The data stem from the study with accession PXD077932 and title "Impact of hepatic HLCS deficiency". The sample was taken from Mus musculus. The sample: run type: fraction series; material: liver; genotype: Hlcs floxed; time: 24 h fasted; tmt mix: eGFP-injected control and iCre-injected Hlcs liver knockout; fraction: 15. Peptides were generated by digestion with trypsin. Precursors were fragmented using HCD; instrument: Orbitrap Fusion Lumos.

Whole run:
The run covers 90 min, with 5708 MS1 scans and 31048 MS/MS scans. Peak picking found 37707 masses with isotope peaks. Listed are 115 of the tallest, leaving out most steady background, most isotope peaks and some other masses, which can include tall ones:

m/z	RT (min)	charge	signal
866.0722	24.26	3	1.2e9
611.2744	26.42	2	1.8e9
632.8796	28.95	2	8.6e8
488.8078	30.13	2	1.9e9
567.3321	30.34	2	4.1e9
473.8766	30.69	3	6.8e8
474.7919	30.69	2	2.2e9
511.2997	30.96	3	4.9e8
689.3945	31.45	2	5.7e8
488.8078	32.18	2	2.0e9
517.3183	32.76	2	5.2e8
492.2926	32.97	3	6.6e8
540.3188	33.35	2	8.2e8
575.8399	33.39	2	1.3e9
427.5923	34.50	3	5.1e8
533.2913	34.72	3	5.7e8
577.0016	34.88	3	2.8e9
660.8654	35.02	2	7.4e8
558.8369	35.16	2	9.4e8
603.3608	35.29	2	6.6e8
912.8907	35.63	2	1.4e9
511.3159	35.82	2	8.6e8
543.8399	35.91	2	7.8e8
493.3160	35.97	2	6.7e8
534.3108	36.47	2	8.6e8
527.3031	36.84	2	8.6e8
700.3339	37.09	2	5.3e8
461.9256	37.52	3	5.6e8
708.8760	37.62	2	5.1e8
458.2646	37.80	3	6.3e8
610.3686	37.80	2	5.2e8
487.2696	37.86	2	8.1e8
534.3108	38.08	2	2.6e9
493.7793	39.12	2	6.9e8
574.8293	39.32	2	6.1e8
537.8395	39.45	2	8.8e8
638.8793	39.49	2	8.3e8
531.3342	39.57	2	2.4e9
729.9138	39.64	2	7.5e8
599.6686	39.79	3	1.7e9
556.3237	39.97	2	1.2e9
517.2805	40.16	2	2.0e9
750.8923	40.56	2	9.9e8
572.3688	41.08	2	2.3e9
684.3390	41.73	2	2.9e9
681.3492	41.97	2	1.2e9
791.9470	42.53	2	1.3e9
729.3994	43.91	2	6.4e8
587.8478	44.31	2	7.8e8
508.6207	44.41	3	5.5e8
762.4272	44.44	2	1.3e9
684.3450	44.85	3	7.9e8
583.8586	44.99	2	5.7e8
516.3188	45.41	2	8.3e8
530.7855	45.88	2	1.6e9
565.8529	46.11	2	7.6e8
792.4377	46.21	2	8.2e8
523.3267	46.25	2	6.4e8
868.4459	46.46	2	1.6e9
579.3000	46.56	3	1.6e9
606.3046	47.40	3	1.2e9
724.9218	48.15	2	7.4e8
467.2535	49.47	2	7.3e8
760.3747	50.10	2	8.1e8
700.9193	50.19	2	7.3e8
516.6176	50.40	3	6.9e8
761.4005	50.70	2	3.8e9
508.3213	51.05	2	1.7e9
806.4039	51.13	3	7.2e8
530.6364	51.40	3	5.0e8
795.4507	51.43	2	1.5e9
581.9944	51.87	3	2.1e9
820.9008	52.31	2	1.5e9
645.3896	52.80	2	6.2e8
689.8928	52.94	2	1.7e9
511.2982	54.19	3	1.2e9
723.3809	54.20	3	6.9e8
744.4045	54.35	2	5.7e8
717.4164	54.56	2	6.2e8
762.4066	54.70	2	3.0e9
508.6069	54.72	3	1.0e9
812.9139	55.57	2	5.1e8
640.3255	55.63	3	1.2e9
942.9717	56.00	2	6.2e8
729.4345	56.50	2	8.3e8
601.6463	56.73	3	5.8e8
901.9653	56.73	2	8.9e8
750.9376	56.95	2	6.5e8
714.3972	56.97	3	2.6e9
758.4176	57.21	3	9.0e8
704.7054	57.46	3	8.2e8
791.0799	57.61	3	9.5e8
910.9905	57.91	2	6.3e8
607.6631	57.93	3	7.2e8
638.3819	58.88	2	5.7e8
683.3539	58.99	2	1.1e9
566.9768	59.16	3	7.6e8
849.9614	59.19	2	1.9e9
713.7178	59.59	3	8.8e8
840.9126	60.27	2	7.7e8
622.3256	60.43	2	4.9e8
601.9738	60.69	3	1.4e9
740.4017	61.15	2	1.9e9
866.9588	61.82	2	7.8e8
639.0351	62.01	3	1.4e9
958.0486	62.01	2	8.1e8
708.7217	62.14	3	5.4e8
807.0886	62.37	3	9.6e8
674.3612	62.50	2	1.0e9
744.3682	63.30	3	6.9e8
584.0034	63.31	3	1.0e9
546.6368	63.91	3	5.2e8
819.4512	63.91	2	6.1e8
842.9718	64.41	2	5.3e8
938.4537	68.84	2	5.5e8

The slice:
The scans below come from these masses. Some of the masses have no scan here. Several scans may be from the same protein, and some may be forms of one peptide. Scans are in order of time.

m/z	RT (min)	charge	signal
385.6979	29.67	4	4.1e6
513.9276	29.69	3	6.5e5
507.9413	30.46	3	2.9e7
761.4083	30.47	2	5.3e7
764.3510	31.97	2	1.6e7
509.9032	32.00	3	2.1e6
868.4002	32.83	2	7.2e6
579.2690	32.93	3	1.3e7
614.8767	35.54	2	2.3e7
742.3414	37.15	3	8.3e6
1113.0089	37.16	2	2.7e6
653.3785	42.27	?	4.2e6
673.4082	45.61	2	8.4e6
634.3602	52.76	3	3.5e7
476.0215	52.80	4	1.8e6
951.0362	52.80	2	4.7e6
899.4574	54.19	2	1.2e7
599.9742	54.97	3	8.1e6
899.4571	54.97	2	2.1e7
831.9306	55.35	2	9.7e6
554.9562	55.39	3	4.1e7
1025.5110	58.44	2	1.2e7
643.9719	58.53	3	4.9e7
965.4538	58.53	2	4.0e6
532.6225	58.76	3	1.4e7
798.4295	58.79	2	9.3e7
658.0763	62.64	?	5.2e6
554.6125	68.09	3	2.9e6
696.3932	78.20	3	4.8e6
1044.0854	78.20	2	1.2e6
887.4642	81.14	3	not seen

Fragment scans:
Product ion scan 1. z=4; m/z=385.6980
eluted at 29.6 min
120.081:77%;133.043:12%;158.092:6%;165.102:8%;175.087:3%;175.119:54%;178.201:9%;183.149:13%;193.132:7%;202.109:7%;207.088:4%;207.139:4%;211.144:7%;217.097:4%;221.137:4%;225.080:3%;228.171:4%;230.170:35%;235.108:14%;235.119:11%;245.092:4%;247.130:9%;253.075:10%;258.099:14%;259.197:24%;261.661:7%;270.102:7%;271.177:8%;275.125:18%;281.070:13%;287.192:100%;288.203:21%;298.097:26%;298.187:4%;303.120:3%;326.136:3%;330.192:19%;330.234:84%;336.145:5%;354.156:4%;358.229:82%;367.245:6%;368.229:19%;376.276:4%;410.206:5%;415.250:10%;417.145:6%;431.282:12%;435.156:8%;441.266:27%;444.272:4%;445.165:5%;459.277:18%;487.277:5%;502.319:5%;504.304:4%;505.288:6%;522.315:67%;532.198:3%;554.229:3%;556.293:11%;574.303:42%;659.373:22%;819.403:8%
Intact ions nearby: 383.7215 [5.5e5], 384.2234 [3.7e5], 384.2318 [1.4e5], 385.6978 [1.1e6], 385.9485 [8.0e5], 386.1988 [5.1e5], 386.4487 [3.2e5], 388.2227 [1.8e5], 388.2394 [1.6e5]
Explained peaks:
| m/z | ion |
|---|---|
| 287.19 | b1 |
| 330.23 | a2 |
| 358.23 | b2 |
| 120.08 | Imm-F |
| 522.32 | y4 |
| 175.12 | y1 |
| 574.30 | b4 |
| 230.17 | tag ion |
| 441.27 | b3-H2O |
| 298.10 | internal C(+57.02)H |
| 259.20 | a1 |
| 659.37 | y5 |
| 288.20 | y2 |
| 330.19 | y5^2+ |
| 368.23 | y3-NH3 |
| 459.28 | b3 |
| 275.13 | internal HH |
| 183.15 | internal PL-CO |
| 431.28 | a3 |
| 133.04 | Imm-C(cam) |
| 235.12 | internal HP |
| 556.29 | b4-H2O |
| 247.13 | internal HH-CO |
| 819.40 | y6 |
| 435.16 | internal C(+57.02)HH |
| 271.18 | y2-NH3 |
| 193.13 | y3^2+ |
| 211.14 | internal PL |
| 270.10 | internal C(+57.02)H-CO |
| 261.66 | y4^2+ |
| 505.29 | y4-NH3 |
| 158.09 | y1-NH3 |
| 367.25 | y3-H2O |
| 445.17 | internal FC(+57.02)H |
| 410.21 | y6^2+ |
| 504.30 | y4-H2O |
First choice: (+229.16)-GATDFC(+57.02)HHPLR
Confidence: 99%
Also possible: n/a
From: Steryl-sulfatase (Sts, P50427)

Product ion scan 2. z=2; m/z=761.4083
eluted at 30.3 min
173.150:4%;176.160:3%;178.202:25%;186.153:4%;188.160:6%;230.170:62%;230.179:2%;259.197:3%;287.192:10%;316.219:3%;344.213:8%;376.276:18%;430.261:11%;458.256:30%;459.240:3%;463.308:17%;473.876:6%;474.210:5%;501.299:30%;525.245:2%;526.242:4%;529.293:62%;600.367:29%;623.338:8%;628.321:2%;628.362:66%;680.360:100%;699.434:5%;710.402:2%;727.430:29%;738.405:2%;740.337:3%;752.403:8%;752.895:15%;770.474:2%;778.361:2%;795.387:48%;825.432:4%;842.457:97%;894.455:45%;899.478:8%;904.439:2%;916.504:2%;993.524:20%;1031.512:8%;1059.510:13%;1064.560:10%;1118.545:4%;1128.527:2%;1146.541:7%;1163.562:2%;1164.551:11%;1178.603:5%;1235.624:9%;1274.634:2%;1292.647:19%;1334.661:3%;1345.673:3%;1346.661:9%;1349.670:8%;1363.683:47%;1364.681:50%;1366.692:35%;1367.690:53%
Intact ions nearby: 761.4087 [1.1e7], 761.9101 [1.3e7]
Explained peaks:
| m/z | ion |
|---|---|
| 680.36 | y4 |
| 842.46 | b7 |
| 628.36 | b5 |
| 230.17 | tag ion |
| 529.29 | b4 |
| 795.39 | y5 |
| 894.46 | y6 |
| 501.30 | a4 |
| 458.26 | b3 |
| 600.37 | a5 |
| 727.43 | b6 |
| 993.52 | y7 |
| 376.28 | y1 |
| 463.31 | y2 |
| 752.90 | precursor-NH3^2+ |
| 1059.51 | b9 |
| 430.26 | a3 |
| 1064.56 | y8 |
| 287.19 | b1 |
| 1235.62 | y10 |
| 623.34 | y3 |
| 752.40 | precursor-H2O^2+ |
| 1031.51 | a9 |
| 899.48 | b8 |
| 344.21 | b2 |
| 1146.54 | b10 |
| 1178.60 | y9 |
| 699.43 | a6 |
| 825.43 | b7-NH3 |
| 1118.55 | a10 |
| 316.22 | a2 |
| 259.20 | a1 |
| 1128.53 | b10-H2O |
| 710.40 | b6-NH3 |
| 778.36 | y5-NH3 |
First choice: (+229.16)-GGNAVVDGC(+57.02)SK(+229.16)
Confidence: 99%
Also possible: n/a
From: Glutamate--cysteine ligase catalytic subunit (Gclc, P97494)

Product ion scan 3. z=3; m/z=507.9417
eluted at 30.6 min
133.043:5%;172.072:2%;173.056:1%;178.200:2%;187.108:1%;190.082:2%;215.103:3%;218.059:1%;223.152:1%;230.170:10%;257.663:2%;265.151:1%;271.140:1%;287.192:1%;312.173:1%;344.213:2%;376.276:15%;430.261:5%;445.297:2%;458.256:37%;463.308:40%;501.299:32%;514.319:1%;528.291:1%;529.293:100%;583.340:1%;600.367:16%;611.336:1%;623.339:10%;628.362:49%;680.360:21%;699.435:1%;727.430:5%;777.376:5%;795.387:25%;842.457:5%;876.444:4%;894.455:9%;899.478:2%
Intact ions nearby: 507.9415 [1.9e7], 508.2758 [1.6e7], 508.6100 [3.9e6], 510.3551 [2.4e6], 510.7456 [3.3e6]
Same neutral mass as scan 2, in a different charge state and at about the same time. The peaks in common include scan 2's b7, b8, y1, y2, y3, y4, y5 and y6.
Explained peaks:
| m/z | ion |
|---|---|
| 529.29 | b4 |
| 628.36 | b5 |
| 463.31 | y2 |
| 458.26 | b3 |
| 501.30 | a4 |
| 795.39 | y5 |
| 680.36 | y4 |
| 600.37 | a5 |
| 376.28 | y1 |
| 623.34 | y3 |
| 230.17 | tag ion |
| 894.46 | y6 |
| 842.46 | b7 |
| 727.43 | b6 |
| 777.38 | y5-H2O |
| 430.26 | a3 |
| 133.04 | Imm-C(cam) |
| 876.44 | y6-H2O |
| 215.10 | internal VD |
| 172.07 | internal GN |
| 344.21 | b2 |
| 899.48 | b8 |
| 445.30 | y2-H2O |
| 173.06 | internal DG |
| 699.44 | a6 |
| 312.17 | y3^2+ |
| 611.34 | b5-NH3 |
| 223.15 | y2-H2O^2+ |
| 287.19 | b1 |
| 218.06 | internal GC(+57.02) |
| 187.11 | internal VD-CO |
First choice: (+229.16)-GGNAVVDGC(+57.02)SK(+229.16)
Confidence: 99%
Also possible: n/a
From: Glutamate--cysteine ligase catalytic subunit (Gclc, P97494)

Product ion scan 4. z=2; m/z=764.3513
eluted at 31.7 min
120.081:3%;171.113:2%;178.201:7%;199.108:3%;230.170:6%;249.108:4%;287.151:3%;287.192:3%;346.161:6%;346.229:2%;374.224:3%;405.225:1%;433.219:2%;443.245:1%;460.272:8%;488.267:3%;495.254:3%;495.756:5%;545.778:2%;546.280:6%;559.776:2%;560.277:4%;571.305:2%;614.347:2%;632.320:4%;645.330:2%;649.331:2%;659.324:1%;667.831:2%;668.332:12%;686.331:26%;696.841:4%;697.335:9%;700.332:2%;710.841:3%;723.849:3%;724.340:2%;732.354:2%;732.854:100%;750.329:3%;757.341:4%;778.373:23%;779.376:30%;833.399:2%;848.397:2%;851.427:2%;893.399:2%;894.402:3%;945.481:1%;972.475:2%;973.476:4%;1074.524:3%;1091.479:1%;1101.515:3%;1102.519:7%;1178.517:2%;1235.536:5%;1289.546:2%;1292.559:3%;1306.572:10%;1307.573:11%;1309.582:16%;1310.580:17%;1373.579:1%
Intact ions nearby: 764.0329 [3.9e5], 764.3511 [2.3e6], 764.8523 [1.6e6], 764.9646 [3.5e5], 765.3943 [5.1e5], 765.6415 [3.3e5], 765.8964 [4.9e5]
Explained peaks:
| m/z | ion |
|---|---|
| 686.33 | b5-CH4SO |
| 778.37 | y6 |
| 460.27 | a3 |
| 230.17 | tag ion |
| 346.16 | y3 |
| 249.11 | y2 |
| 488.27 | b3 |
| 750.33 | b5 |
| 287.19 | b1 |
| 120.08 | Imm-F |
| 374.22 | b2 |
| 833.40 | b6-CH4SO |
| 571.31 | b4-CH4SO |
| 732.35 | precursor-CH4SO^2+ |
| 346.23 | a2 |
| 893.40 | y7 |
First choice: (+229.16)-GSNM(+15.99)DFREPTE
Confidence: 80%
Also possible: anything else [20%]
From: Eukaryotic translation initiation factor 4H (Eif4h, Q9WUK2), if the peptide is right

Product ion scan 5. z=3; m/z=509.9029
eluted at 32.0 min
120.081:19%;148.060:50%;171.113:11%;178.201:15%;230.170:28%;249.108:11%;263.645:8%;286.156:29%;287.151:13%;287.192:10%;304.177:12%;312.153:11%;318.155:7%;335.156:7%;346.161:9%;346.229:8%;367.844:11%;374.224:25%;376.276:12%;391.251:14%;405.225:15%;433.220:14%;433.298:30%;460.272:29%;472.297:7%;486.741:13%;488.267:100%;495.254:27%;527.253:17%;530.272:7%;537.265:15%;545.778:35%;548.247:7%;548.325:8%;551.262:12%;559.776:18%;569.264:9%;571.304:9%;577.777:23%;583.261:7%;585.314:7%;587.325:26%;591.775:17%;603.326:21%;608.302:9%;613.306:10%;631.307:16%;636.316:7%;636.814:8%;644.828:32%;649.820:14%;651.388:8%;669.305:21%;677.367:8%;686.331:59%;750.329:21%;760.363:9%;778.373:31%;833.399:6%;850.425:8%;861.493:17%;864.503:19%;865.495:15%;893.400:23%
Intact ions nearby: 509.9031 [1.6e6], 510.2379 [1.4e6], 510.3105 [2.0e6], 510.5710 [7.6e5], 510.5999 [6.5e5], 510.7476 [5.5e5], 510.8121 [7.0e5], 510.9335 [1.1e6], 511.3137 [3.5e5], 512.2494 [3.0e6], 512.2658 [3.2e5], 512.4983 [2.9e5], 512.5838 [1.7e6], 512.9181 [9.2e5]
Explained peaks:
| m/z | ion |
|---|---|
| 488.27 | b3 |
| 686.33 | b5-CH4SO |
| 148.06 | y1 |
| 778.37 | y6 |
| 460.27 | a3 |
| 230.17 | tag ion |
| 374.22 | b2 |
| 893.40 | y7 |
| 750.33 | b5 |
| 120.08 | Imm-F |
| 591.78 | b8^2+ |
| 527.25 | b7^2+ |
| 631.31 | y5 |
| 433.22 | internal FRE |
| 249.11 | y2 |
| 287.19 | b1 |
| 571.30 | b4-CH4SO |
| 760.36 | y6-H2O |
| 346.16 | y3 |
| 346.23 | a2 |
| 583.26 | b8-NH3^2+ |
| 530.27 | internal FREP |
| 548.25 | internal DFRE |
| 833.40 | b6-CH4SO |
First choice: (+229.16)-GSNM(+15.99)DFREPTE
Confidence: 99%
Also possible: n/a
From: Eukaryotic translation initiation factor 4H (Eif4h, Q9WUK2)

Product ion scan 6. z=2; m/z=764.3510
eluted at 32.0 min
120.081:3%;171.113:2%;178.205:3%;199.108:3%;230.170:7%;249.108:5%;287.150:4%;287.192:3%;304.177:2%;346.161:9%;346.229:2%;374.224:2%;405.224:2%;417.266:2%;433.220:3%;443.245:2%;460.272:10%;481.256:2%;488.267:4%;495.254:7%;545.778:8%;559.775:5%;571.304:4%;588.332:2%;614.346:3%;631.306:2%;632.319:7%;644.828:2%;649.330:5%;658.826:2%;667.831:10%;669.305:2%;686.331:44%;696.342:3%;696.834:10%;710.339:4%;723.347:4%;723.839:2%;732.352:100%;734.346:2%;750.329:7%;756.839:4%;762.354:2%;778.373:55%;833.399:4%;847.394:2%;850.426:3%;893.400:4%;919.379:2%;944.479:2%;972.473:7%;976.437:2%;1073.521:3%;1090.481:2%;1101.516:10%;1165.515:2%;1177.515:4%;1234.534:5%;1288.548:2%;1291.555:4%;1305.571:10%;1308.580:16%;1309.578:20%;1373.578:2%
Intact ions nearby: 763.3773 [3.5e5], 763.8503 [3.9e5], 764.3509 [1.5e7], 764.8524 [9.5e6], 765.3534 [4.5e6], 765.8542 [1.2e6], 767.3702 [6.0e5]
The same neutral mass as scan 5, in a different charge state and at about the same time. The peaks in common include scan 5's b2, b3, b5, y2, y3, y5, y6 and y7.
Explained peaks:
| m/z | ion |
|---|---|
| 732.35 | precursor-CH4SO^2+ |
| 778.37 | y6 |
| 686.33 | b5-CH4SO |
| 460.27 | a3 |
| 346.16 | y3 |
| 750.33 | b5 |
| 230.17 | tag ion |
| 249.11 | y2 |
| 488.27 | b3 |
| 833.40 | b6-CH4SO |
| 1177.52 | y10-CH4SO |
| 571.30 | b4-CH4SO |
| 893.40 | y7 |
| 120.08 | Imm-F |
| 287.19 | b1 |
| 433.22 | internal FRE |
| 374.22 | b2 |
| 346.23 | a2 |
| 976.44 | y8-CH4SO |
| 631.31 | y5 |
| 1165.52 | b8-NH3 |
| 1090.48 | y9-CH4SO |
First choice: (+229.16)-GSNM(+15.99)DFREPTE
Confidence: 99%
Also possible: n/a
From: Eukaryotic translation initiation factor 4H (Eif4h, Q9WUK2)

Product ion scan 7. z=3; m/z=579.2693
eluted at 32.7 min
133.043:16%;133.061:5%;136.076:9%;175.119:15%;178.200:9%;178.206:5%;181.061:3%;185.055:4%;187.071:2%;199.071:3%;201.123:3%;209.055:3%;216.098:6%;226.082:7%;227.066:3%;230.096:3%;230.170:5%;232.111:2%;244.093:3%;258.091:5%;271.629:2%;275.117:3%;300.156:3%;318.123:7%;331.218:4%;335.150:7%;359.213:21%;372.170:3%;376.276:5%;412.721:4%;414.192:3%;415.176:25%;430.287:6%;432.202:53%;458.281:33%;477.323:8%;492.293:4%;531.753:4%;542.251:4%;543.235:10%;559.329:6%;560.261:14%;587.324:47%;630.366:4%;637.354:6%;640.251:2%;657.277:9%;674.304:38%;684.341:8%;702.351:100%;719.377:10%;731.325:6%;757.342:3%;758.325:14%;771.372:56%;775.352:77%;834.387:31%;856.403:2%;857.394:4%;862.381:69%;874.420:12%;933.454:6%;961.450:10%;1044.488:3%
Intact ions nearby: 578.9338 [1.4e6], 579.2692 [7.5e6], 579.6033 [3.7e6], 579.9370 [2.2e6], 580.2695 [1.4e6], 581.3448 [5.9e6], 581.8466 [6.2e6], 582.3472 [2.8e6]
Explained peaks:
| m/z | ion |
|---|---|
| 702.35 | b4 |
| 775.35 | y6 |
| 862.38 | b5 |
| 432.20 | y3 |
| 587.32 | b3 |
| 674.30 | y5 |
| 458.28 | b2 |
| 834.39 | a5 |
| 415.18 | y3-NH3 |
| 359.21 | b1 |
| 133.04 | Imm-C(cam) |
| 175.12 | y1 |
| 560.26 | y4 |
| 758.33 | y6-NH3 |
| 874.42 | y7 |
| 961.45 | b6 |
| 543.24 | y4-NH3 |
| 657.28 | y5-NH3 |
| 684.34 | b4-H2O |
| 318.12 | y2-NH3 |
| 335.15 | y2 |
| 933.45 | a6 |
| 559.33 | a3 |
| 430.29 | a2 |
| 216.10 | internal TN |
| 258.09 | internal PC(+57.02) |
| 230.17 | tag ion |
| 542.25 | y4-H2O |
| 857.39 | y7-NH3 |
| 331.22 | a1 |
| 230.10 | internal PC(+57.02)-CO |
| 1044.49 | b7-H2O |
| 757.34 | y6-H2O |
| 201.12 | internal VT |
| 414.19 | y3-H2O |
| 856.40 | y7-H2O |
First choice: (+229.16)-EVEDC(+57.02)VTNQPC(+57.02)R
Confidence: 99%
Also possible: n/a
From: Complement component C8 beta chain (C8b, Q8BH35)

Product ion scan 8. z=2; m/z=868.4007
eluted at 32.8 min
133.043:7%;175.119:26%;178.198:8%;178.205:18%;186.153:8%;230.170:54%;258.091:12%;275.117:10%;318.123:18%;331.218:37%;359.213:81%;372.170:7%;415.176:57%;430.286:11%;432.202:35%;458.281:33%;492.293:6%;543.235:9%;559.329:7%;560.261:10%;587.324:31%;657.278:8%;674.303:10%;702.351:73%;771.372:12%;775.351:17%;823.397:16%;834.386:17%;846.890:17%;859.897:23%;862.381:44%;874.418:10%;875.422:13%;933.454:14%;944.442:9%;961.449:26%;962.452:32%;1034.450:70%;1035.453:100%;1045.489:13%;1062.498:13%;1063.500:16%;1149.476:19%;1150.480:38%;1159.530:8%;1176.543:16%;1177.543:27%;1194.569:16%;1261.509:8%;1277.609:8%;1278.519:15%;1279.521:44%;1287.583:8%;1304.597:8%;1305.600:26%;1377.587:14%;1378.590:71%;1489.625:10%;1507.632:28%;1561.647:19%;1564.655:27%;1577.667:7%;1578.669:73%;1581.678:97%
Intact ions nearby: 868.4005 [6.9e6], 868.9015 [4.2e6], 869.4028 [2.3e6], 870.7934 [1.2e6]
Same neutral mass as scan 7, at another charge and at about the same time. Recurring here: that scan's b5, b6, y1, y3, y4, y5, y6 and y7.
Explained peaks:
| m/z | ion |
|---|---|
| 359.21 | b1 |
| 702.35 | b4 |
| 1034.45 | y8 |
| 415.18 | y3-NH3 |
| 230.17 | tag ion |
| 862.38 | b5 |
| 331.22 | a1 |
| 432.20 | y3 |
| 458.28 | b2 |
| 962.45 | b6 isotope |
| 587.32 | b3 |
| 961.45 | b6 |
| 175.12 | y1 |
| 1149.48 | y9 |
| 318.12 | y2-NH3 |
| 834.39 | a5 |
| 775.35 | y6 |
| 1176.54 | b8 |
| 1063.50 | b7 isotope |
| 1278.52 | y10 |
| 1377.59 | y11 |
| 933.45 | a6 |
| 1062.50 | b7 |
| 258.09 | internal PC(+57.02) |
| 430.29 | a2 |
| 874.42 | y7 |
| 674.30 | y5 |
| 560.26 | y4 |
| 543.24 | y4-NH3 |
| 1287.58 | b9-NH3 |
| 1304.60 | b9 |
| 657.28 | y5-NH3 |
| 559.33 | a3 |
| 133.04 | Imm-C(cam) |
First choice: (+229.16)-EVEDC(+57.02)VTNQPC(+57.02)R
Confidence: 99%
Also possible: n/a
From: Complement component C8 beta chain (C8b, Q8BH35)

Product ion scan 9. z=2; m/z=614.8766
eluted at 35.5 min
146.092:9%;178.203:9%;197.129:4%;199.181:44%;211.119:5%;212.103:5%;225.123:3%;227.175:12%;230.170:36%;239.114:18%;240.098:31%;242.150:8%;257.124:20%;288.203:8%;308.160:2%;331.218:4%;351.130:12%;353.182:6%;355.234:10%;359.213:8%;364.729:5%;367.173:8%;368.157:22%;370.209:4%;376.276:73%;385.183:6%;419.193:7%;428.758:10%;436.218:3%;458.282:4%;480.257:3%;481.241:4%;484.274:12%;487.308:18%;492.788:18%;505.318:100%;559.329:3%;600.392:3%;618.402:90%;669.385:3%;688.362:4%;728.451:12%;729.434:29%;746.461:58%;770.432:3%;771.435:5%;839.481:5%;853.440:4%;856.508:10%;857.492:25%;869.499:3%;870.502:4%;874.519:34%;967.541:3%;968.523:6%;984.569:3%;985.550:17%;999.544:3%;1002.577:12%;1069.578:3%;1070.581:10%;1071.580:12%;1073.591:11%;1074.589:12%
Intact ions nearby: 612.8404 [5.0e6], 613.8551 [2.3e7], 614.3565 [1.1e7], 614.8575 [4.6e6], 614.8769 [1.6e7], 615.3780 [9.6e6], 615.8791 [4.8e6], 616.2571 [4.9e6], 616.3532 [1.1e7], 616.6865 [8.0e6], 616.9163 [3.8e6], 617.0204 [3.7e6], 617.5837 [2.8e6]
Explained peaks:
| m/z | ion |
|---|---|
| 505.32 | y2 |
| 618.40 | y3 |
| 376.28 | y1 |
| 199.18 | internal IL-CO |
| 230.17 | tag ion |
| 240.10 | b2-NH3 |
| 368.16 | b3-NH3 |
| 257.12 | b2 |
| 487.31 | y2-H2O |
| 239.11 | b2-H2O |
| 227.18 | internal IL |
| 355.23 | internal QIL |
| 367.17 | b3-H2O |
| 242.15 | internal QI |
| 385.18 | b3 |
| 370.21 | internal QQI |
| 481.24 | b4-NH3 |
| 480.26 | b4-H2O |
| 600.39 | y3-H2O |
First choice: QQQILLEK(+229.16)
Confidence: 99%
Also possible: n/a
From: Solute carrier family 4 (anion exchanger), member 1, adaptor protein (Slc4a1ap, E9Q585)

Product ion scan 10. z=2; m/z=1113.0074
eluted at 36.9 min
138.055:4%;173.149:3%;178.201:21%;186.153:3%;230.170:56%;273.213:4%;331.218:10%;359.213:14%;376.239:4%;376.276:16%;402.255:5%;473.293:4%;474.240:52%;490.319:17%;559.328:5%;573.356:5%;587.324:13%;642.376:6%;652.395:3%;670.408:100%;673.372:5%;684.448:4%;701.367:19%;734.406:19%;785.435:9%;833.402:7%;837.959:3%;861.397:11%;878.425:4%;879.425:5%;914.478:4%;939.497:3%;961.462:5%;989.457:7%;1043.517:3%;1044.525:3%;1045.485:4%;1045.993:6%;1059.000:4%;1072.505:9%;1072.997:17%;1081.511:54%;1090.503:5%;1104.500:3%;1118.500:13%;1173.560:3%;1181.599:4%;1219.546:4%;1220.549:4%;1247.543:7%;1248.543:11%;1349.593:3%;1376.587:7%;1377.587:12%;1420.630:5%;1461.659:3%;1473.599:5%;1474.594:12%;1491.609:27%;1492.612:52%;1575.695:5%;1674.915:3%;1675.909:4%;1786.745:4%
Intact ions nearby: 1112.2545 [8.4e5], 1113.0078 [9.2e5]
Explained peaks:
| m/z | ion |
|---|---|
| 670.41 | y4-CH4SO |
| 230.17 | tag ion |
| 474.24 | b2 |
| 1491.61 | b10 |
| 734.41 | y4 |
| 701.37 | b4 |
| 490.32 | y2 |
| 376.28 | y1 |
| 359.21 | b1 |
| 587.32 | b3 |
| 1118.50 | b7 |
| 1474.59 | b10-NH3 |
| 861.40 | b5 |
| 331.22 | a1 |
| 785.44 | y5-CH4SO |
| 989.46 | b6 |
| 833.40 | a5 |
| 1247.54 | b8 |
| 1376.59 | b9 |
| 573.36 | y3-CH4SO |
| 961.46 | a6 |
| 1090.50 | a7 |
| 1473.60 | b10-H2O |
| 673.37 | a4 |
| 559.33 | a3 |
| 914.48 | y6-CH4SO |
| 1220.55 | y8-NH3 isotope |
| 1219.55 | y8-NH3 |
| 473.29 | y2-NH3 |
| 1044.53 | y7-CH4SO isotope |
| 1104.50 | precursor-NH3^2+ |
| 1043.52 | y7-CH4SO |
First choice: (+229.16)-EDLNC(+57.02)QEEEDPM(+15.99)NK(+229.16)
Confidence: 99%
Also possible: n/a
From: Eukaryotic translation initiation factor 3 subunit G (Eif3g, Q9Z1D1)

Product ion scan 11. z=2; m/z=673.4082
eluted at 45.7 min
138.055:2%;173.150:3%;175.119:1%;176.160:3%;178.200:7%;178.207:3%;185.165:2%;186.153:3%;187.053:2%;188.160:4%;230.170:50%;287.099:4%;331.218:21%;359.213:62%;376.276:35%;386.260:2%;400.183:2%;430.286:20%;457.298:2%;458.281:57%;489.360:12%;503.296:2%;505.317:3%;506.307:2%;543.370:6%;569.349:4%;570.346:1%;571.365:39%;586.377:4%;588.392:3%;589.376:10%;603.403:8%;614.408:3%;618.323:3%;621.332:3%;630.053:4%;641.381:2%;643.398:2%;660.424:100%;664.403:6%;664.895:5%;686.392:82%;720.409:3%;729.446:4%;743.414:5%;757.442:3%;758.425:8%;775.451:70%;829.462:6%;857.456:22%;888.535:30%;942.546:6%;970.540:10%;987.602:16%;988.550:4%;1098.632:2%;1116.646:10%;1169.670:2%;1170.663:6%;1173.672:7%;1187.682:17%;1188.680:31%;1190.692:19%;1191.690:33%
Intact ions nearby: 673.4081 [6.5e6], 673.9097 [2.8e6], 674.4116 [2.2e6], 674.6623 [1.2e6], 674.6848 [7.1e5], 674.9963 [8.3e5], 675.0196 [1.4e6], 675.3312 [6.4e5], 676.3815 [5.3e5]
Explained peaks:
| m/z | ion |
|---|---|
| 660.42 | y4 |
| 686.39 | b4 |
| 775.45 | y5 |
| 359.21 | b1 |
| 458.28 | b2 |
| 230.17 | tag ion |
| 571.37 | b3 |
| 376.28 | y1 |
| 888.54 | y6 |
| 857.46 | b6 |
| 331.22 | a1 |
| 430.29 | a2 |
| 987.60 | y7 |
| 489.36 | y2 |
| 970.54 | b7 |
| 758.43 | y5-NH3 |
| 603.40 | y3 |
| 543.37 | a3 |
| 942.55 | a7 |
| 664.40 | precursor-H2O^2+ |
| 829.46 | a6 |
| 743.41 | b5 |
| 664.90 | precursor-NH3^2+ |
| 287.10 | internal N(+0.98)GN |
| 586.38 | y3-NH3 |
| 643.40 | y4-NH3 |
| 400.18 | internal IN(+0.98)GN |
First choice: (+229.16)-EVIN(+0.98)GNIK(+229.16)
Confidence: 99%
Also possible: n/a
From: Eukaryotic translation initiation factor 3 subunit G (Eif3g, Q9Z1D1)

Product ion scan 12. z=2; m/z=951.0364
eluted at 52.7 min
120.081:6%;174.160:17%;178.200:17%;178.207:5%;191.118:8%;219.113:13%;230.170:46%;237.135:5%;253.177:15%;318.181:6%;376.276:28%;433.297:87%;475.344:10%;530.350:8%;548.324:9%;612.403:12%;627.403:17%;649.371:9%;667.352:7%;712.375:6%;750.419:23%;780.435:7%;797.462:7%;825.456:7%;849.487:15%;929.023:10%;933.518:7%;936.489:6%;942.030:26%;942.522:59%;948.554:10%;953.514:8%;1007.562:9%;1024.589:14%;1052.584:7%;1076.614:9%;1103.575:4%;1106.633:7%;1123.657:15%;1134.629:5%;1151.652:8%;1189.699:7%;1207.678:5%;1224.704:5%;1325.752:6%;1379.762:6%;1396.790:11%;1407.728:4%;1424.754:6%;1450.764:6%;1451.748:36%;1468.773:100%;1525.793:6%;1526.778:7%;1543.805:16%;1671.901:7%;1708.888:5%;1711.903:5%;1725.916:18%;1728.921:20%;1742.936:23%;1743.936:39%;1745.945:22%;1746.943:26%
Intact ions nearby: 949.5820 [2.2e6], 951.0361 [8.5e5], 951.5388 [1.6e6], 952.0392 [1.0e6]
Explained peaks:
| m/z | ion |
|---|---|
| 1468.77 | b14 |
| 433.30 | y2 |
| 942.52 | precursor-NH3^2+ |
| 230.17 | tag ion |
| 1451.75 | b14-NH3 |
| 376.28 | y1 |
| 942.03 | precursor-H2O^2+ |
| 750.42 | y5 |
| 1123.66 | a11 |
| 849.49 | y6 |
| 1024.59 | a10 |
| 948.55 | y7 |
| 649.37 | y4 |
| 548.32 | y3 |
| 1076.61 | y8 |
| 953.51 | b9 |
| 1151.65 | b11 |
| 797.46 | a8 |
| 1189.70 | y9 |
| 825.46 | b8 |
| 1052.58 | b10 |
| 1450.76 | b14-H2O |
| 1525.79 | b15 |
| 712.38 | b7 |
| 936.49 | b9-NH3 |
| 1134.63 | b11-NH3 |
| 237.14 | b2-NH3 |
First choice: RPNSGSLIQVVTTDGK(+229.16)
Confidence: 99%
Also possible: n/a
From: Dihydropteridine reductase (Qdpr, Q8BVI4)

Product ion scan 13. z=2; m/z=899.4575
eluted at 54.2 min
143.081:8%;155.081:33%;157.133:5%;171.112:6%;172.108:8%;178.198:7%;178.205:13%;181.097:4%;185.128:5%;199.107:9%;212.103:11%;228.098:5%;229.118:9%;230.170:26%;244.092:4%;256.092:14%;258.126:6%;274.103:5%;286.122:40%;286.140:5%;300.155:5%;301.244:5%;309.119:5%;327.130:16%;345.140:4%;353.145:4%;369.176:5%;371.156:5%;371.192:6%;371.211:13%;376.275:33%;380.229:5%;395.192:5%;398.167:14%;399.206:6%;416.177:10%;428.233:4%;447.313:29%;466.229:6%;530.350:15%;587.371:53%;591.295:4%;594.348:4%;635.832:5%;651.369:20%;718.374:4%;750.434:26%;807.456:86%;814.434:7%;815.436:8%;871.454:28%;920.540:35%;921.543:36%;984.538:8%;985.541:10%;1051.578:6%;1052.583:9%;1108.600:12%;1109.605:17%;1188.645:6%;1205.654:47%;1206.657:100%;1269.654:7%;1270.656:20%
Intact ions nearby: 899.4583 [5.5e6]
Explained peaks:
| m/z | ion |
|---|---|
| 807.46 | y6-CH4SO |
| 587.37 | y4-CH4SO |
| 1205.65 | y10-CH4SO |
| 921.54 | y7-CH4SO isotope |
| 920.54 | y7-CH4SO |
| 376.28 | y1 |
| 447.31 | y2 |
| 871.45 | y6 |
| 230.17 | tag ion |
| 750.43 | y5-CH4SO |
| 651.37 | y4 |
| 1109.61 | y9-CH4SO isotope |
| 530.35 | y3-CH4SO |
| 1108.60 | y9-CH4SO |
| 984.54 | y7 |
| 143.08 | b2 |
| 815.44 | y5 isotope |
| 814.43 | y5 |
| 1269.65 | y10 |
| 1051.58 | y8-CH4SO |
| 371.19 | b4 |
| 594.35 | y3 |
First choice: AALDGTPGMIGYGM(+15.99)AK(+229.16)
Confidence: 99%
Also possible: n/a
From: Dihydropteridine reductase (Qdpr, Q8BVI4)

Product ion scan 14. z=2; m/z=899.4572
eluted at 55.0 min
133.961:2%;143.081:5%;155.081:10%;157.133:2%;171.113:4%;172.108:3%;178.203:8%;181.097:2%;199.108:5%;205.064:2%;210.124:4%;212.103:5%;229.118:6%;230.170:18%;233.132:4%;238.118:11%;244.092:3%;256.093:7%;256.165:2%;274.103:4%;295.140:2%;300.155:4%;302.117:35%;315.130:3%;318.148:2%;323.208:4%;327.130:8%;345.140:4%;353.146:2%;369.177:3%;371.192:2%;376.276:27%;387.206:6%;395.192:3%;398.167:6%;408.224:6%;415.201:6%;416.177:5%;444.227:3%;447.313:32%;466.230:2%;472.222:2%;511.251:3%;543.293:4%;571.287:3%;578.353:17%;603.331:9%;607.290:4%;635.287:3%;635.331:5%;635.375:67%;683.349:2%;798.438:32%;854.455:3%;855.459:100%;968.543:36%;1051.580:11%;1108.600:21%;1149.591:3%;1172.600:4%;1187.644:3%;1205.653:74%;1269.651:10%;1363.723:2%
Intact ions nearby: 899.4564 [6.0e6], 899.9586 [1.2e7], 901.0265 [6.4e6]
Same precursor as scan 13. A modification may sit on another residue here, which would move the fragments between the two sites. Recurring here: scan 13's b2, b4, y1, y2 and y10.
Explained peaks:
| m/z | ion |
|---|---|
| 855.46 | y6 |
| 1205.65 | y10-CH4SO |
| 635.38 | y4 |
| 968.54 | y7 |
| 302.12 | internal PGM(+15.99) |
| 798.44 | y5 |
| 447.31 | y2 |
| 376.28 | y1 |
| 1108.60 | y9-CH4SO |
| 230.17 | tag ion |
| 578.35 | y3 |
| 1051.58 | y8-CH4SO |
| 1269.65 | y10 |
| 155.08 | internal PG |
| 603.33 | y10-CH4SO^2+ |
| 256.09 | internal DGT-H2O |
| 229.12 | internal LD |
| 415.20 | internal PGM(+15.99)I |
| 635.33 | y10^2+ |
| 199.11 | internal TP |
| 143.08 | b2 |
| 1172.60 | y9 |
| 171.11 | internal IG |
| 274.10 | internal DGT |
| 300.16 | internal ALD |
| 511.25 | b6-H2O |
| 635.29 | internal PGM(+15.99)IGY |
| 371.19 | b4 |
| 1363.72 | y12-CH4SO |
| 205.06 | internal GM(+15.99) |
| 472.22 | internal PGM(+15.99)IG |
| 256.17 | b3 |
| 318.15 | internal GM(+15.99)I |
| 181.10 | internal TP-H2O |
First choice: AALDGTPGM(+15.99)IGYGMAK(+229.16)
Confidence: 98%
Also possible: n/a
From: Dihydropteridine reductase (Qdpr, Q8BVI4)

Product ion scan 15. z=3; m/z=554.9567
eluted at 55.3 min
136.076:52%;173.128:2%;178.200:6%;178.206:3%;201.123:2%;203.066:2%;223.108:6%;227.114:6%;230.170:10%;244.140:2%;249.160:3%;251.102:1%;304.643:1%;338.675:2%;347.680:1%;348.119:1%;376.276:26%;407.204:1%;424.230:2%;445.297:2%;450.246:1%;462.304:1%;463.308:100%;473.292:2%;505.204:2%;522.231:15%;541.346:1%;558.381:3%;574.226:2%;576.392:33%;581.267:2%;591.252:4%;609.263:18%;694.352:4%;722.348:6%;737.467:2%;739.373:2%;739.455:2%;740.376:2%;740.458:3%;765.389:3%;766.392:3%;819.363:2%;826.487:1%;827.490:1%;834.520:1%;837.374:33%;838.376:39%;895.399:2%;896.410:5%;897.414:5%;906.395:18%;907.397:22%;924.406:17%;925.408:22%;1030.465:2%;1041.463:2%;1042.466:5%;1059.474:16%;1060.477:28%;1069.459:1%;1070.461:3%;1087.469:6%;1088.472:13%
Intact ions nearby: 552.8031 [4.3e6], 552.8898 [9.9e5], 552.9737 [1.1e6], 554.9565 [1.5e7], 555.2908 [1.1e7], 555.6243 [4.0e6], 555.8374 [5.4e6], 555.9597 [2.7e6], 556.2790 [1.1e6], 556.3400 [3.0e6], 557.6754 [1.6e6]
Explained peaks:
| m/z | ion |
|---|---|
| 463.31 | y2 |
| 136.08 | Imm-Y |
| 576.39 | y3 |
| 837.37 | b7 |
| 376.28 | y1 |
| 609.26 | b5 |
| 906.40 | b8-H2O |
| 924.41 | b8 |
| 1059.47 | a9 |
| 522.23 | b4 |
| 230.17 | tag ion |
| 722.35 | b6 |
| 1087.47 | b9 |
| 227.11 | b2-NH3 |
| 223.11 | internal SY-CO |
| 896.41 | a8 |
| 591.25 | b5-H2O |
| 694.35 | a6 |
| 558.38 | y3-H2O |
| 739.46 | y4 |
| 244.14 | b2 |
| 581.27 | a5 |
| 173.13 | internal SI-CO |
| 203.07 | internal DS |
| 445.30 | y2-H2O |
| 201.12 | internal SI |
| 819.36 | b7-H2O |
| 505.20 | b4-NH3 |
| 827.49 | y5 isotope |
| 826.49 | y5 |
| 407.20 | b3 |
| 1069.46 | b9-H2O |
| 251.10 | internal SY |
First choice: SRYDSIDSYLSK(+229.16)
Confidence: 99%
Also possible: n/a
From: Glutamate--cysteine ligase catalytic subunit (Gclc, P97494)

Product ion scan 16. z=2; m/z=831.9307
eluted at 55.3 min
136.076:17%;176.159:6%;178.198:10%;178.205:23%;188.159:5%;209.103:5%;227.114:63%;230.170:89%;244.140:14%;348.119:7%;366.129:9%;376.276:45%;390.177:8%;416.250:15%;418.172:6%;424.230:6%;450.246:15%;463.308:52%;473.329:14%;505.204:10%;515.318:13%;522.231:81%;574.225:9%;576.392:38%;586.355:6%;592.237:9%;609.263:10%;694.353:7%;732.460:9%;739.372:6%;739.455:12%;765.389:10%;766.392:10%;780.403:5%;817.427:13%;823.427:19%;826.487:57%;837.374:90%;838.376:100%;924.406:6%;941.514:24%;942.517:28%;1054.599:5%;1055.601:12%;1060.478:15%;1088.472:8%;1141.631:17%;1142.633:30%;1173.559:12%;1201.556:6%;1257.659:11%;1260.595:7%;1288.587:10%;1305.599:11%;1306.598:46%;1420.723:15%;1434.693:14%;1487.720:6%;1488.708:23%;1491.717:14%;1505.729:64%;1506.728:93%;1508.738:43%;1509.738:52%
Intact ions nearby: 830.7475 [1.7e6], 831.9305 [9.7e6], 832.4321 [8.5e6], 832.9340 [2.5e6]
The same neutral mass as scan 15, at another charge and at about the same time. The peaks in common include scan 15's b5, b7, b8, y1, y2, y3, y4 and y5.
Explained peaks:
| m/z | ion |
|---|---|
| 837.37 | b7 |
| 230.17 | tag ion |
| 522.23 | b4 |
| 227.11 | b2-NH3 |
| 826.49 | y5 |
| 463.31 | y2 |
| 376.28 | y1 |
| 576.39 | y3 |
| 942.52 | y6 isotope |
| 941.51 | y6 |
| 136.08 | Imm-Y |
| 1141.63 | y8 |
| 244.14 | b2 |
| 739.46 | y4 |
| 609.26 | b5 |
| 505.20 | b4-NH3 |
| 592.24 | b5-NH3 |
| 366.13 | internal YDS |
| 390.18 | b3-NH3 |
| 348.12 | internal YDS-H2O |
| 924.41 | b8 |
| 1054.60 | y7 |
First choice: SRYDSIDSYLSK(+229.16)
Confidence: 99%
Also possible: n/a
From: Glutamate--cysteine ligase catalytic subunit (Gclc, P97494)

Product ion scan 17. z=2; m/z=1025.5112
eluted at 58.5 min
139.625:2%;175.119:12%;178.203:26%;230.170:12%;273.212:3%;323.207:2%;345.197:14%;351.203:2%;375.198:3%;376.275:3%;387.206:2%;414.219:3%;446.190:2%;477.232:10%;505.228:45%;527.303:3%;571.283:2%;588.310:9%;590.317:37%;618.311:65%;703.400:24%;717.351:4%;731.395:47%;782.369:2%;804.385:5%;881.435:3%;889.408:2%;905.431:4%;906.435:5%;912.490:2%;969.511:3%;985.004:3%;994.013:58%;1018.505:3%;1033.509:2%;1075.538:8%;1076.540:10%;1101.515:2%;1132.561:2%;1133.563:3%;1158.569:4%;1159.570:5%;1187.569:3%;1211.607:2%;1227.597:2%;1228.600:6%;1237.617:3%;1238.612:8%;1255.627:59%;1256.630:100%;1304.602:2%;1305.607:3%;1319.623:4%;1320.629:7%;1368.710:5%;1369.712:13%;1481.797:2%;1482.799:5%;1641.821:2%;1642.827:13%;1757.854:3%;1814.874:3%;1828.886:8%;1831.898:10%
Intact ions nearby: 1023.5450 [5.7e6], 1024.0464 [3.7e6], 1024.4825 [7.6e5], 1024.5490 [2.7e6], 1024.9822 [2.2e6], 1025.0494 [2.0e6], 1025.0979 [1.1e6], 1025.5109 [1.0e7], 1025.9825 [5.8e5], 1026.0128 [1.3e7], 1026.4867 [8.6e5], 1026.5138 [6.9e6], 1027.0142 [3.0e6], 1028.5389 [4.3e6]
Explained peaks:
| m/z | ion |
|---|---|
| 618.31 | b3 |
| 1255.63 | y12-CH4SO |
| 731.40 | b4 |
| 505.23 | b2 |
| 590.32 | a3 |
| 703.40 | a4 |
| 345.20 | b1 |
| 230.17 | tag ion |
| 175.12 | y1 |
| 477.23 | a2 |
| 1076.54 | y10 isotope |
| 588.31 | y5 |
| 1075.54 | y10 |
| 1368.71 | y13-CH4SO |
| 804.39 | y7 |
| 1159.57 | y11-CH4SO isotope |
| 1158.57 | y11-CH4SO |
| 905.43 | y8 |
| 717.35 | y6 |
| 1319.62 | y12 |
| 375.20 | y3 |
| 571.28 | y5-NH3 |
| 1641.82 | y15-CH4SO |
| 1481.80 | y14-CH4SO |
| 387.21 | internal C(+57.02)LI |
First choice: (+229.16)-DC(+57.02)LIPM(+15.99)GITSENVAER
Confidence: 99%
Also possible: n/a
From: 3-ketoacyl-CoA thiolase B, peroxisomal (Acaa1b, Q8VCH0)

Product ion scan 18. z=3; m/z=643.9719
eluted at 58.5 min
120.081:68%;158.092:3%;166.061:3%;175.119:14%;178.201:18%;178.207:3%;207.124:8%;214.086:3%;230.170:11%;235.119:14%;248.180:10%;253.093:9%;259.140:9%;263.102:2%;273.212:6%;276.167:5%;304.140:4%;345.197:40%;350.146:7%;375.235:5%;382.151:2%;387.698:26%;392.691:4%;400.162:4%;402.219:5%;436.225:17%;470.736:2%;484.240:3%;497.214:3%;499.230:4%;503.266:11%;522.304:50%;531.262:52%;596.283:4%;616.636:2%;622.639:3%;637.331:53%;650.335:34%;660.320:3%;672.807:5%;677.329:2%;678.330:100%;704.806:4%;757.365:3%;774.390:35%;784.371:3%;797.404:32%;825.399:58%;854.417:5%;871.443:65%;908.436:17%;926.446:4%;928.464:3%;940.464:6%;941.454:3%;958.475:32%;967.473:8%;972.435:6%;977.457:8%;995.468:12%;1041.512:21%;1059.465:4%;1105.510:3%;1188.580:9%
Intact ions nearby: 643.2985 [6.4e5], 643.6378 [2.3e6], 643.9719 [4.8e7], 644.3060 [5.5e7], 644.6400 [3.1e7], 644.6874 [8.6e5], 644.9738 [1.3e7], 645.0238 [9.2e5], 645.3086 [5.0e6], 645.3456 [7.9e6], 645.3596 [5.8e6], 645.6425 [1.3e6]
Explained peaks:
| m/z | ion |
|---|---|
| 678.33 | b4 |
| 120.08 | Imm-F |
| 871.44 | y7 |
| 825.40 | b5 |
| 637.33 | y5 |
| 531.26 | b3 |
| 522.30 | y4 |
| 345.20 | b1 |
| 774.39 | y6 |
| 650.34 | a4 |
| 958.48 | y8 |
| 797.40 | a5 |
| 387.70 | y6^2+ |
| 1041.51 | y9-CH4SO |
| 908.44 | b6-CH4SO |
| 436.23 | y7^2+ |
| 175.12 | y1 |
| 235.12 | internal PH |
| 995.47 | b7-CH4SO |
| 230.17 | tag ion |
| 503.27 | a3 |
| 1188.58 | y10-CH4SO |
| 259.14 | y2-NH3 |
| 253.09 | internal HD |
| 207.12 | internal PH-CO |
| 350.15 | internal PHD |
| 972.44 | b6 |
| 940.46 | y8-H2O |
| 276.17 | y2 |
| 402.22 | b2 |
| 375.24 | y3 |
| 854.42 | y7-NH3 |
| 1059.47 | b7 |
| 400.16 | internal HDF |
| 596.28 | internal PHDFV |
| 704.81 | b10^2+ |
| 499.23 | internal HDFV |
| 757.37 | y6-NH3 |
| 158.09 | y1-NH3 |
| 660.32 | b4-H2O |
| 941.45 | y8-NH3 |
| 1105.51 | y9 |
| 497.21 | internal PHDF |
| 622.64 | precursor-CH4SO^3+ |
| 263.10 | internal DF |
| 470.74 | y8-H2O^2+ |
First choice: (+229.16)-N(+0.98)GEFFM(+15.99)SPHDFVTR
Confidence: 99%
Also possible: n/a
From: Electrogenic aspartate/glutamate antiporter SLC25A13, mitochondrial (Slc25a13, Q9QXX4)

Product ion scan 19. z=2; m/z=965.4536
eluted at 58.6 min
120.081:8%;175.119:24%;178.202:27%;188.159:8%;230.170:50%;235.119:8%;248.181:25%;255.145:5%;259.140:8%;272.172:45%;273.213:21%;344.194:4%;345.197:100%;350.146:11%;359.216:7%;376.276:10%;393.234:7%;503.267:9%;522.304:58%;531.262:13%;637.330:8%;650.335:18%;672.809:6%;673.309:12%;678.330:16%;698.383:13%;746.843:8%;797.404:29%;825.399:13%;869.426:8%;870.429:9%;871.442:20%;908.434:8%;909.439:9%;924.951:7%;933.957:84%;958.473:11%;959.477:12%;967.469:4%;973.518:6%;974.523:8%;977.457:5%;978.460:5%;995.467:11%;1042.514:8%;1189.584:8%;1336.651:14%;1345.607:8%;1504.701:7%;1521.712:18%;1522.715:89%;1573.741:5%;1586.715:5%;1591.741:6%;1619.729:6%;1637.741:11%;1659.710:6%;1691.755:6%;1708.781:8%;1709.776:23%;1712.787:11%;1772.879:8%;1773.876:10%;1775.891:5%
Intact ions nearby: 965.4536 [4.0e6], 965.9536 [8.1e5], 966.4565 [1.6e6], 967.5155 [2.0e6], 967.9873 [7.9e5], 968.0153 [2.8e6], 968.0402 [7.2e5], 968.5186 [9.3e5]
Same neutral mass as scan 18, at another charge and at about the same time. Recurring here: that scan's b3, b4, b5, y1, y4, y5, y7 and y8.
Explained peaks:
| m/z | ion |
|---|---|
| 345.20 | b1 |
| 522.30 | y4 |
| 230.17 | tag ion |
| 797.40 | a5 |
| 175.12 | y1 |
| 871.44 | y7 |
| 650.34 | a4 |
| 1521.71 | y13-CH4SO |
| 678.33 | b4 |
| 825.40 | b5 |
| 531.26 | b3 |
| 959.48 | y8 isotope |
| 958.47 | y8 |
| 995.47 | b7-CH4SO |
| 350.15 | internal PHD |
| 909.44 | b6-CH4SO isotope |
| 503.27 | a3 |
| 120.08 | Imm-F |
| 259.14 | y2-NH3 |
| 637.33 | y5 |
| 908.43 | b6-CH4SO |
First choice: (+229.16)-N(+0.98)GEFFM(+15.99)SPHDFVTR
Confidence: 99%
Also possible: n/a
From: Electrogenic aspartate/glutamate antiporter SLC25A13, mitochondrial (Slc25a13, Q9QXX4)

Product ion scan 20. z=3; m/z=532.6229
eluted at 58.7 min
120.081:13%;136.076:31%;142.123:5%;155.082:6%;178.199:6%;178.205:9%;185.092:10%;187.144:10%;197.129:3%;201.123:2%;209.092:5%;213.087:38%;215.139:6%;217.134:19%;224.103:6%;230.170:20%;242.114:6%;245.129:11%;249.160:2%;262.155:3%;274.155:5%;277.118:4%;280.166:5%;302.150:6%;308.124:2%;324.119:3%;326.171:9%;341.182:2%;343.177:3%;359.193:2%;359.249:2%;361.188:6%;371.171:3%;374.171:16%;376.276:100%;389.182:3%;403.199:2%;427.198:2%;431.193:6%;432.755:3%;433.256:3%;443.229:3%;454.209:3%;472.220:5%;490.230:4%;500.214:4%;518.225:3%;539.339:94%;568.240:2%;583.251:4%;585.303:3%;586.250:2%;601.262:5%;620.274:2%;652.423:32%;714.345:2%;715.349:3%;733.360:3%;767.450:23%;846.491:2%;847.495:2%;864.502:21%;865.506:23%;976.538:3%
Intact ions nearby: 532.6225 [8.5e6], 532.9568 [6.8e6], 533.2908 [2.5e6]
Explained peaks:
| m/z | ion |
|---|---|
| 376.28 | y1 |
| 539.34 | y2 |
| 213.09 | internal PD |
| 652.42 | y3 |
| 136.08 | Imm-Y |
| 865.51 | y5 isotope |
| 767.45 | y4 |
| 864.50 | y5 |
| 230.17 | tag ion |
| 217.13 | internal PF-CO |
| 374.17 | internal PFE |
| 120.08 | Imm-F |
| 245.13 | internal PF |
| 187.14 | a2 |
| 185.09 | internal PD-CO |
| 326.17 | internal PDL |
| 242.11 | internal SGP |
| 302.15 | internal GPF |
| 431.19 | internal GPFE |
| 155.08 | internal GP |
| 224.10 | internal SGP-H2O |
| 215.14 | b2 |
| 277.12 | internal FE |
| 197.13 | b2-H2O |
| 389.18 | internal SGPF |
| 433.26 | y5^2+ isotope |
| 432.76 | y5^2+ |
| 585.30 | b6-H2O |
| 359.25 | y1-NH3 |
| 359.19 | b4 |
| 586.25 | internal PFEPD |
| 341.18 | b4-H2O |
| 714.35 | b7-H2O |
| 846.49 | y5-H2O |
First choice: ITSGPFEPDLYK(+229.16)
Confidence: 99%
Also possible: n/a
From: Proliferation-associated protein 2G4 (Pa2g4, P50580)

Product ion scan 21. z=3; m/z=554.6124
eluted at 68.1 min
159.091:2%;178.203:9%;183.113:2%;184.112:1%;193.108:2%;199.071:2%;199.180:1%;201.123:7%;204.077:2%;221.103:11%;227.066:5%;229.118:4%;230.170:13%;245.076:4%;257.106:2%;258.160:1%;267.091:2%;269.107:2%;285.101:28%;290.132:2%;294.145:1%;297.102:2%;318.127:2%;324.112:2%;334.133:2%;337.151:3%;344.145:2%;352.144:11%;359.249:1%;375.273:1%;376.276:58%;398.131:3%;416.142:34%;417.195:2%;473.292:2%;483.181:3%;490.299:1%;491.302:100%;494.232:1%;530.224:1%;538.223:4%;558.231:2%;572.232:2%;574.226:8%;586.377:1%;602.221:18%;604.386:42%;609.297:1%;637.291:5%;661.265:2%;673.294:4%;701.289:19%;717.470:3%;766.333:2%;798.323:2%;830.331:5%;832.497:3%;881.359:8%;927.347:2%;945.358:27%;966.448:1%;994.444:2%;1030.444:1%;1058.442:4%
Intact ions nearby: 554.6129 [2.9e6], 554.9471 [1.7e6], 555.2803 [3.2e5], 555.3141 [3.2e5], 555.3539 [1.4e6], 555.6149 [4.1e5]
Explained peaks:
| m/z | ion |
|---|---|
| 491.30 | y2 |
| 376.28 | y1 |
| 604.39 | y3 |
| 416.14 | b3 |
| 285.10 | b2 |
| 945.36 | b7 |
| 701.29 | b5 |
| 602.22 | b4 |
| 230.17 | tag ion |
| 352.14 | b3-CH4SO |
| 221.10 | b2-CH4SO |
| 881.36 | b7-CH4SO |
| 574.23 | a4 |
| 201.12 | internal VE-CO |
| 227.07 | internal ED-H2O |
| 637.29 | b5-CH4SO |
| 830.33 | b6 |
| 673.29 | a5 |
| 1058.44 | b8 |
| 245.08 | internal ED |
| 538.22 | b4-CH4SO |
| 229.12 | internal VE |
| 832.50 | y5 |
| 717.47 | y4 |
| 398.13 | b3-H2O |
| 269.11 | internal HM |
| 473.29 | y2-H2O |
| 318.13 | internal MW |
| 417.20 | internal MWV |
| 344.15 | internal VED |
| 267.09 | b2-H2O |
| 159.09 | Imm-W |
| 994.44 | b8-CH4SO |
| 257.11 | a2 |
| 766.33 | b6-CH4SO |
| 290.13 | internal MW-CO |
| 927.35 | b7-H2O |
| 359.25 | y1-NH3 |
| 586.38 | y3-H2O |
| 1030.44 | a8 |
| 530.22 | internal WVED |
First choice: M(+15.99)HMWVEDLLDK(+229.16)
Confidence: 80%
Also possible: MHM(+15.99)WVEDLLDK(+229.16) [10%]; MH(+15.99)MWVEDLLDK(+229.16) [5%]
Positional isomers that this scan does not fully resolve.
From: Prenylcysteine oxidase 1 (Pcyox1, Q9CQF9)

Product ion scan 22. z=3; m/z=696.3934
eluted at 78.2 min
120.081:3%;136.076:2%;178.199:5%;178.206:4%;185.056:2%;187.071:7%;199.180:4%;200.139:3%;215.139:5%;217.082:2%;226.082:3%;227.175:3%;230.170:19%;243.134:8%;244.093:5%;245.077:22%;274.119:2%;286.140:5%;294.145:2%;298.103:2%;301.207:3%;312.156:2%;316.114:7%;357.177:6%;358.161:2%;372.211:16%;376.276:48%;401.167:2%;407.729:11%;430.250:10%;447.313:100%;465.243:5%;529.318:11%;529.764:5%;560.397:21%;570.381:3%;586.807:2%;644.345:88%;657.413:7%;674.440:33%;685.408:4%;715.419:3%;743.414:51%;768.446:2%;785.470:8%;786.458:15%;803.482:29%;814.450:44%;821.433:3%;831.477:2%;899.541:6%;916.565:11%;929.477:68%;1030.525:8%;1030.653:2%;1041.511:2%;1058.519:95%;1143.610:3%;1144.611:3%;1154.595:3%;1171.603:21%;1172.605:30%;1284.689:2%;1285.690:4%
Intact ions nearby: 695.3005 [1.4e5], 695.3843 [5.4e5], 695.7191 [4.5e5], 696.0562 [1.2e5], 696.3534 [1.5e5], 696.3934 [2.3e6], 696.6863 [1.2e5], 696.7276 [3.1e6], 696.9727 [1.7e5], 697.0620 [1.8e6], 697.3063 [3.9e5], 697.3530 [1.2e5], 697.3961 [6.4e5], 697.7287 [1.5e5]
Explained peaks:
| m/z | ion |
|---|---|
| 447.31 | y2 |
| 1058.52 | b8 |
| 644.35 | b4 |
| 929.48 | b7 |
| 743.41 | b5 |
| 376.28 | y1 |
| 814.45 | b6 |
| 674.44 | y4 |
| 1172.61 | b9 isotope |
| 803.48 | y5 |
| 245.08 | internal DE |
| 560.40 | y3 |
| 1171.60 | b9 |
| 230.17 | tag ion |
| 786.46 | y5-NH3 |
| 916.57 | y6 |
| 529.32 | b3 |
| 430.25 | b2 |
| 243.13 | internal EL |
| 1030.53 | a8 |
| 785.47 | y5-H2O |
| 657.41 | y4-NH3 |
| 316.11 | internal ADE |
| 187.07 | internal AD |
| 899.54 | y6-NH3 |
| 357.18 | internal LEN |
| 286.14 | internal DVA |
| 215.14 | internal EL-CO |
| 244.09 | internal EN |
| 199.18 | internal LL-CO |
| 1285.69 | b10 isotope |
| 226.08 | internal EN-H2O |
| 301.21 | b1 |
| 1144.61 | a9 isotope |
| 1143.61 | a9 |
| 715.42 | a5 |
| 227.18 | internal LL |
| 1284.69 | b10 |
| 401.17 | internal DVAD |
| 217.08 | internal DE-CO |
| 358.16 | internal DEL |
| 298.10 | internal ADE-H2O |
First choice: (+229.16)-AEVDVADELLENLAK(+229.16)
Confidence: 99%
Also possible: n/a
From: Golgi to ER traffic protein 4 homolog (Get4, Q9D1H7)

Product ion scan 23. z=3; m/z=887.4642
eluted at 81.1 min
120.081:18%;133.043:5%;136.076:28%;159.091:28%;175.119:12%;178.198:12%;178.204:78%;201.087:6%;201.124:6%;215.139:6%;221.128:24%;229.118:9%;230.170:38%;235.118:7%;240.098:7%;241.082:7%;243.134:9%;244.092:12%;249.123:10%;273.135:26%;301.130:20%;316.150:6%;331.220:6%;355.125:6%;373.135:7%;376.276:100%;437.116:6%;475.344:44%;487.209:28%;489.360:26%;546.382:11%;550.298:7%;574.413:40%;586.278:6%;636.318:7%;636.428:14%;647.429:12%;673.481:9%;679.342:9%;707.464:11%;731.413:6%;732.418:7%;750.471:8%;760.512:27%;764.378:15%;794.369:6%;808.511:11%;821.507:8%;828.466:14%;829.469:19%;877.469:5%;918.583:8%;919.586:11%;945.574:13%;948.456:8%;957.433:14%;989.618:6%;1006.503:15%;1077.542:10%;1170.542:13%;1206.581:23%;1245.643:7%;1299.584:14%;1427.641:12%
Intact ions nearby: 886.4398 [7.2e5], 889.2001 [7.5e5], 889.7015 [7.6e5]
Explained peaks:
| m/z | ion |
|---|---|
| 376.28 | y1 |
| 475.34 | y2 |
| 574.41 | y3 |
| 230.17 | tag ion |
| 159.09 | Imm-W |
| 487.21 | b3 |
| 760.51 | y5 |
| 273.14 | a2 |
| 301.13 | b2 |
| 673.48 | y4 |
| 918.58 | y7 |
| 373.14 | internal ENE |
| 586.28 | b4 |
| 355.13 | internal ENE-H2O |
| 989.62 | y8 |
| 316.15 | internal SID |
First choice: NWWVASIDVVENEEASASVVVK(+229.16)
Confidence: 90%
Also possible: n/a
From: Dihydropteridine reductase (Qdpr, Q8BVI4)

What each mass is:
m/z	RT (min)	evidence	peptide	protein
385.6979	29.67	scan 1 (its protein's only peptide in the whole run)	(+229.16)-GATDFC(+57.02)HHPLR	Sts (rests on one peptide)
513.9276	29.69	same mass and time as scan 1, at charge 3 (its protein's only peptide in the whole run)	(+229.16)-GATDFC(+57.02)HHPLR	Sts (rests on one peptide)
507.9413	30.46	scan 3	(+229.16)-GGNAVVDGC(+57.02)SK(+229.16)	Gclc
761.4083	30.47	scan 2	(+229.16)-GGNAVVDGC(+57.02)SK(+229.16)	Gclc
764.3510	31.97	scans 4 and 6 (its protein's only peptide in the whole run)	(+229.16)-GSNM(+15.99)DFREPTE	Eif4h (rests on one peptide)
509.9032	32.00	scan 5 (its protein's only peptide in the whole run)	(+229.16)-GSNM(+15.99)DFREPTE	Eif4h (rests on one peptide)
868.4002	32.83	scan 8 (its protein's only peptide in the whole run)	(+229.16)-EVEDC(+57.02)VTNQPC(+57.02)R	C8b (rests on one peptide)
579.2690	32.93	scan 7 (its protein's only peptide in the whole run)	(+229.16)-EVEDC(+57.02)VTNQPC(+57.02)R	C8b (rests on one peptide)
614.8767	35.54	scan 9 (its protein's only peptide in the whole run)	QQQILLEK(+229.16)	Slc4a1ap (rests on one peptide)
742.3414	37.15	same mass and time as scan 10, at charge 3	(+229.16)-EDLNC(+57.02)QEEEDPM(+15.99)NK(+229.16)	Eif3g
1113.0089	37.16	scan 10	(+229.16)-EDLNC(+57.02)QEEEDPM(+15.99)NK(+229.16)	Eif3g
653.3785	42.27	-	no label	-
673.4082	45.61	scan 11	(+229.16)-EVIN(+0.98)GNIK(+229.16)	Eif3g
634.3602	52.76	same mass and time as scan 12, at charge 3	RPNSGSLIQVVTTDGK(+229.16)	Qdpr
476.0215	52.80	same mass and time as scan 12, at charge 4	RPNSGSLIQVVTTDGK(+229.16)	Qdpr
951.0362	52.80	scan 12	RPNSGSLIQVVTTDGK(+229.16)	Qdpr
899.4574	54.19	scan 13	AALDGTPGMIGYGM(+15.99)AK(+229.16)	Qdpr
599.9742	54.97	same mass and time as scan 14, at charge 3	AALDGTPGM(+15.99)IGYGMAK(+229.16)	Qdpr
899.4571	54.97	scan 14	AALDGTPGM(+15.99)IGYGMAK(+229.16)	Qdpr
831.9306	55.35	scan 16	SRYDSIDSYLSK(+229.16)	Gclc
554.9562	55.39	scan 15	SRYDSIDSYLSK(+229.16)	Gclc
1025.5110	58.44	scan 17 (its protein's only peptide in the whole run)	(+229.16)-DC(+57.02)LIPM(+15.99)GITSENVAER	Acaa1b (rests on one peptide)
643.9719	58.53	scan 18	(+229.16)-N(+0.98)GEFFM(+15.99)SPHDFVTR	Slc25a13
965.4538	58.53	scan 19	(+229.16)-N(+0.98)GEFFM(+15.99)SPHDFVTR	Slc25a13
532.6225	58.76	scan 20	ITSGPFEPDLYK(+229.16)	Pa2g4
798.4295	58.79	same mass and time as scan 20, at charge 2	ITSGPFEPDLYK(+229.16)	Pa2g4
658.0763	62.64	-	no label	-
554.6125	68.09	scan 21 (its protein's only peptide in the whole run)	M(+15.99)HMWVEDLLDK(+229.16) (site uncertain)	Pcyox1 (rests on one peptide)
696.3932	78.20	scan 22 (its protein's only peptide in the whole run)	(+229.16)-AEVDVADELLENLAK(+229.16)	Get4 (rests on one peptide)
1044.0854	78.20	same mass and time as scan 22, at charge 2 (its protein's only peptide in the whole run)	(+229.16)-AEVDVADELLENLAK(+229.16)	Get4 (rests on one peptide)
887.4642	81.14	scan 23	NWWVASIDVVENEEASASVVVK(+229.16)	Qdpr

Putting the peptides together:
- Scans 2, 3, 15 and 16: 2 peptides of Glutamate--cysteine ligase catalytic subunit (Gclc, P97494). These scans cover residues 327-338 and 493-503 of its 637 residues.
- Scans 10 and 11: 2 peptides of Eukaryotic translation initiation factor 3 subunit G (Eif3g, Q9Z1D1). These scans cover residues 58-65 and 135-148 of its 320 residues.
- Scans 12, 13, 14 and 23: 3 peptides of Dihydropteridine reductase (Qdpr, Q8BVI4). These scans cover residues 31-52, 136-151 and 218-233 of its 241 residues.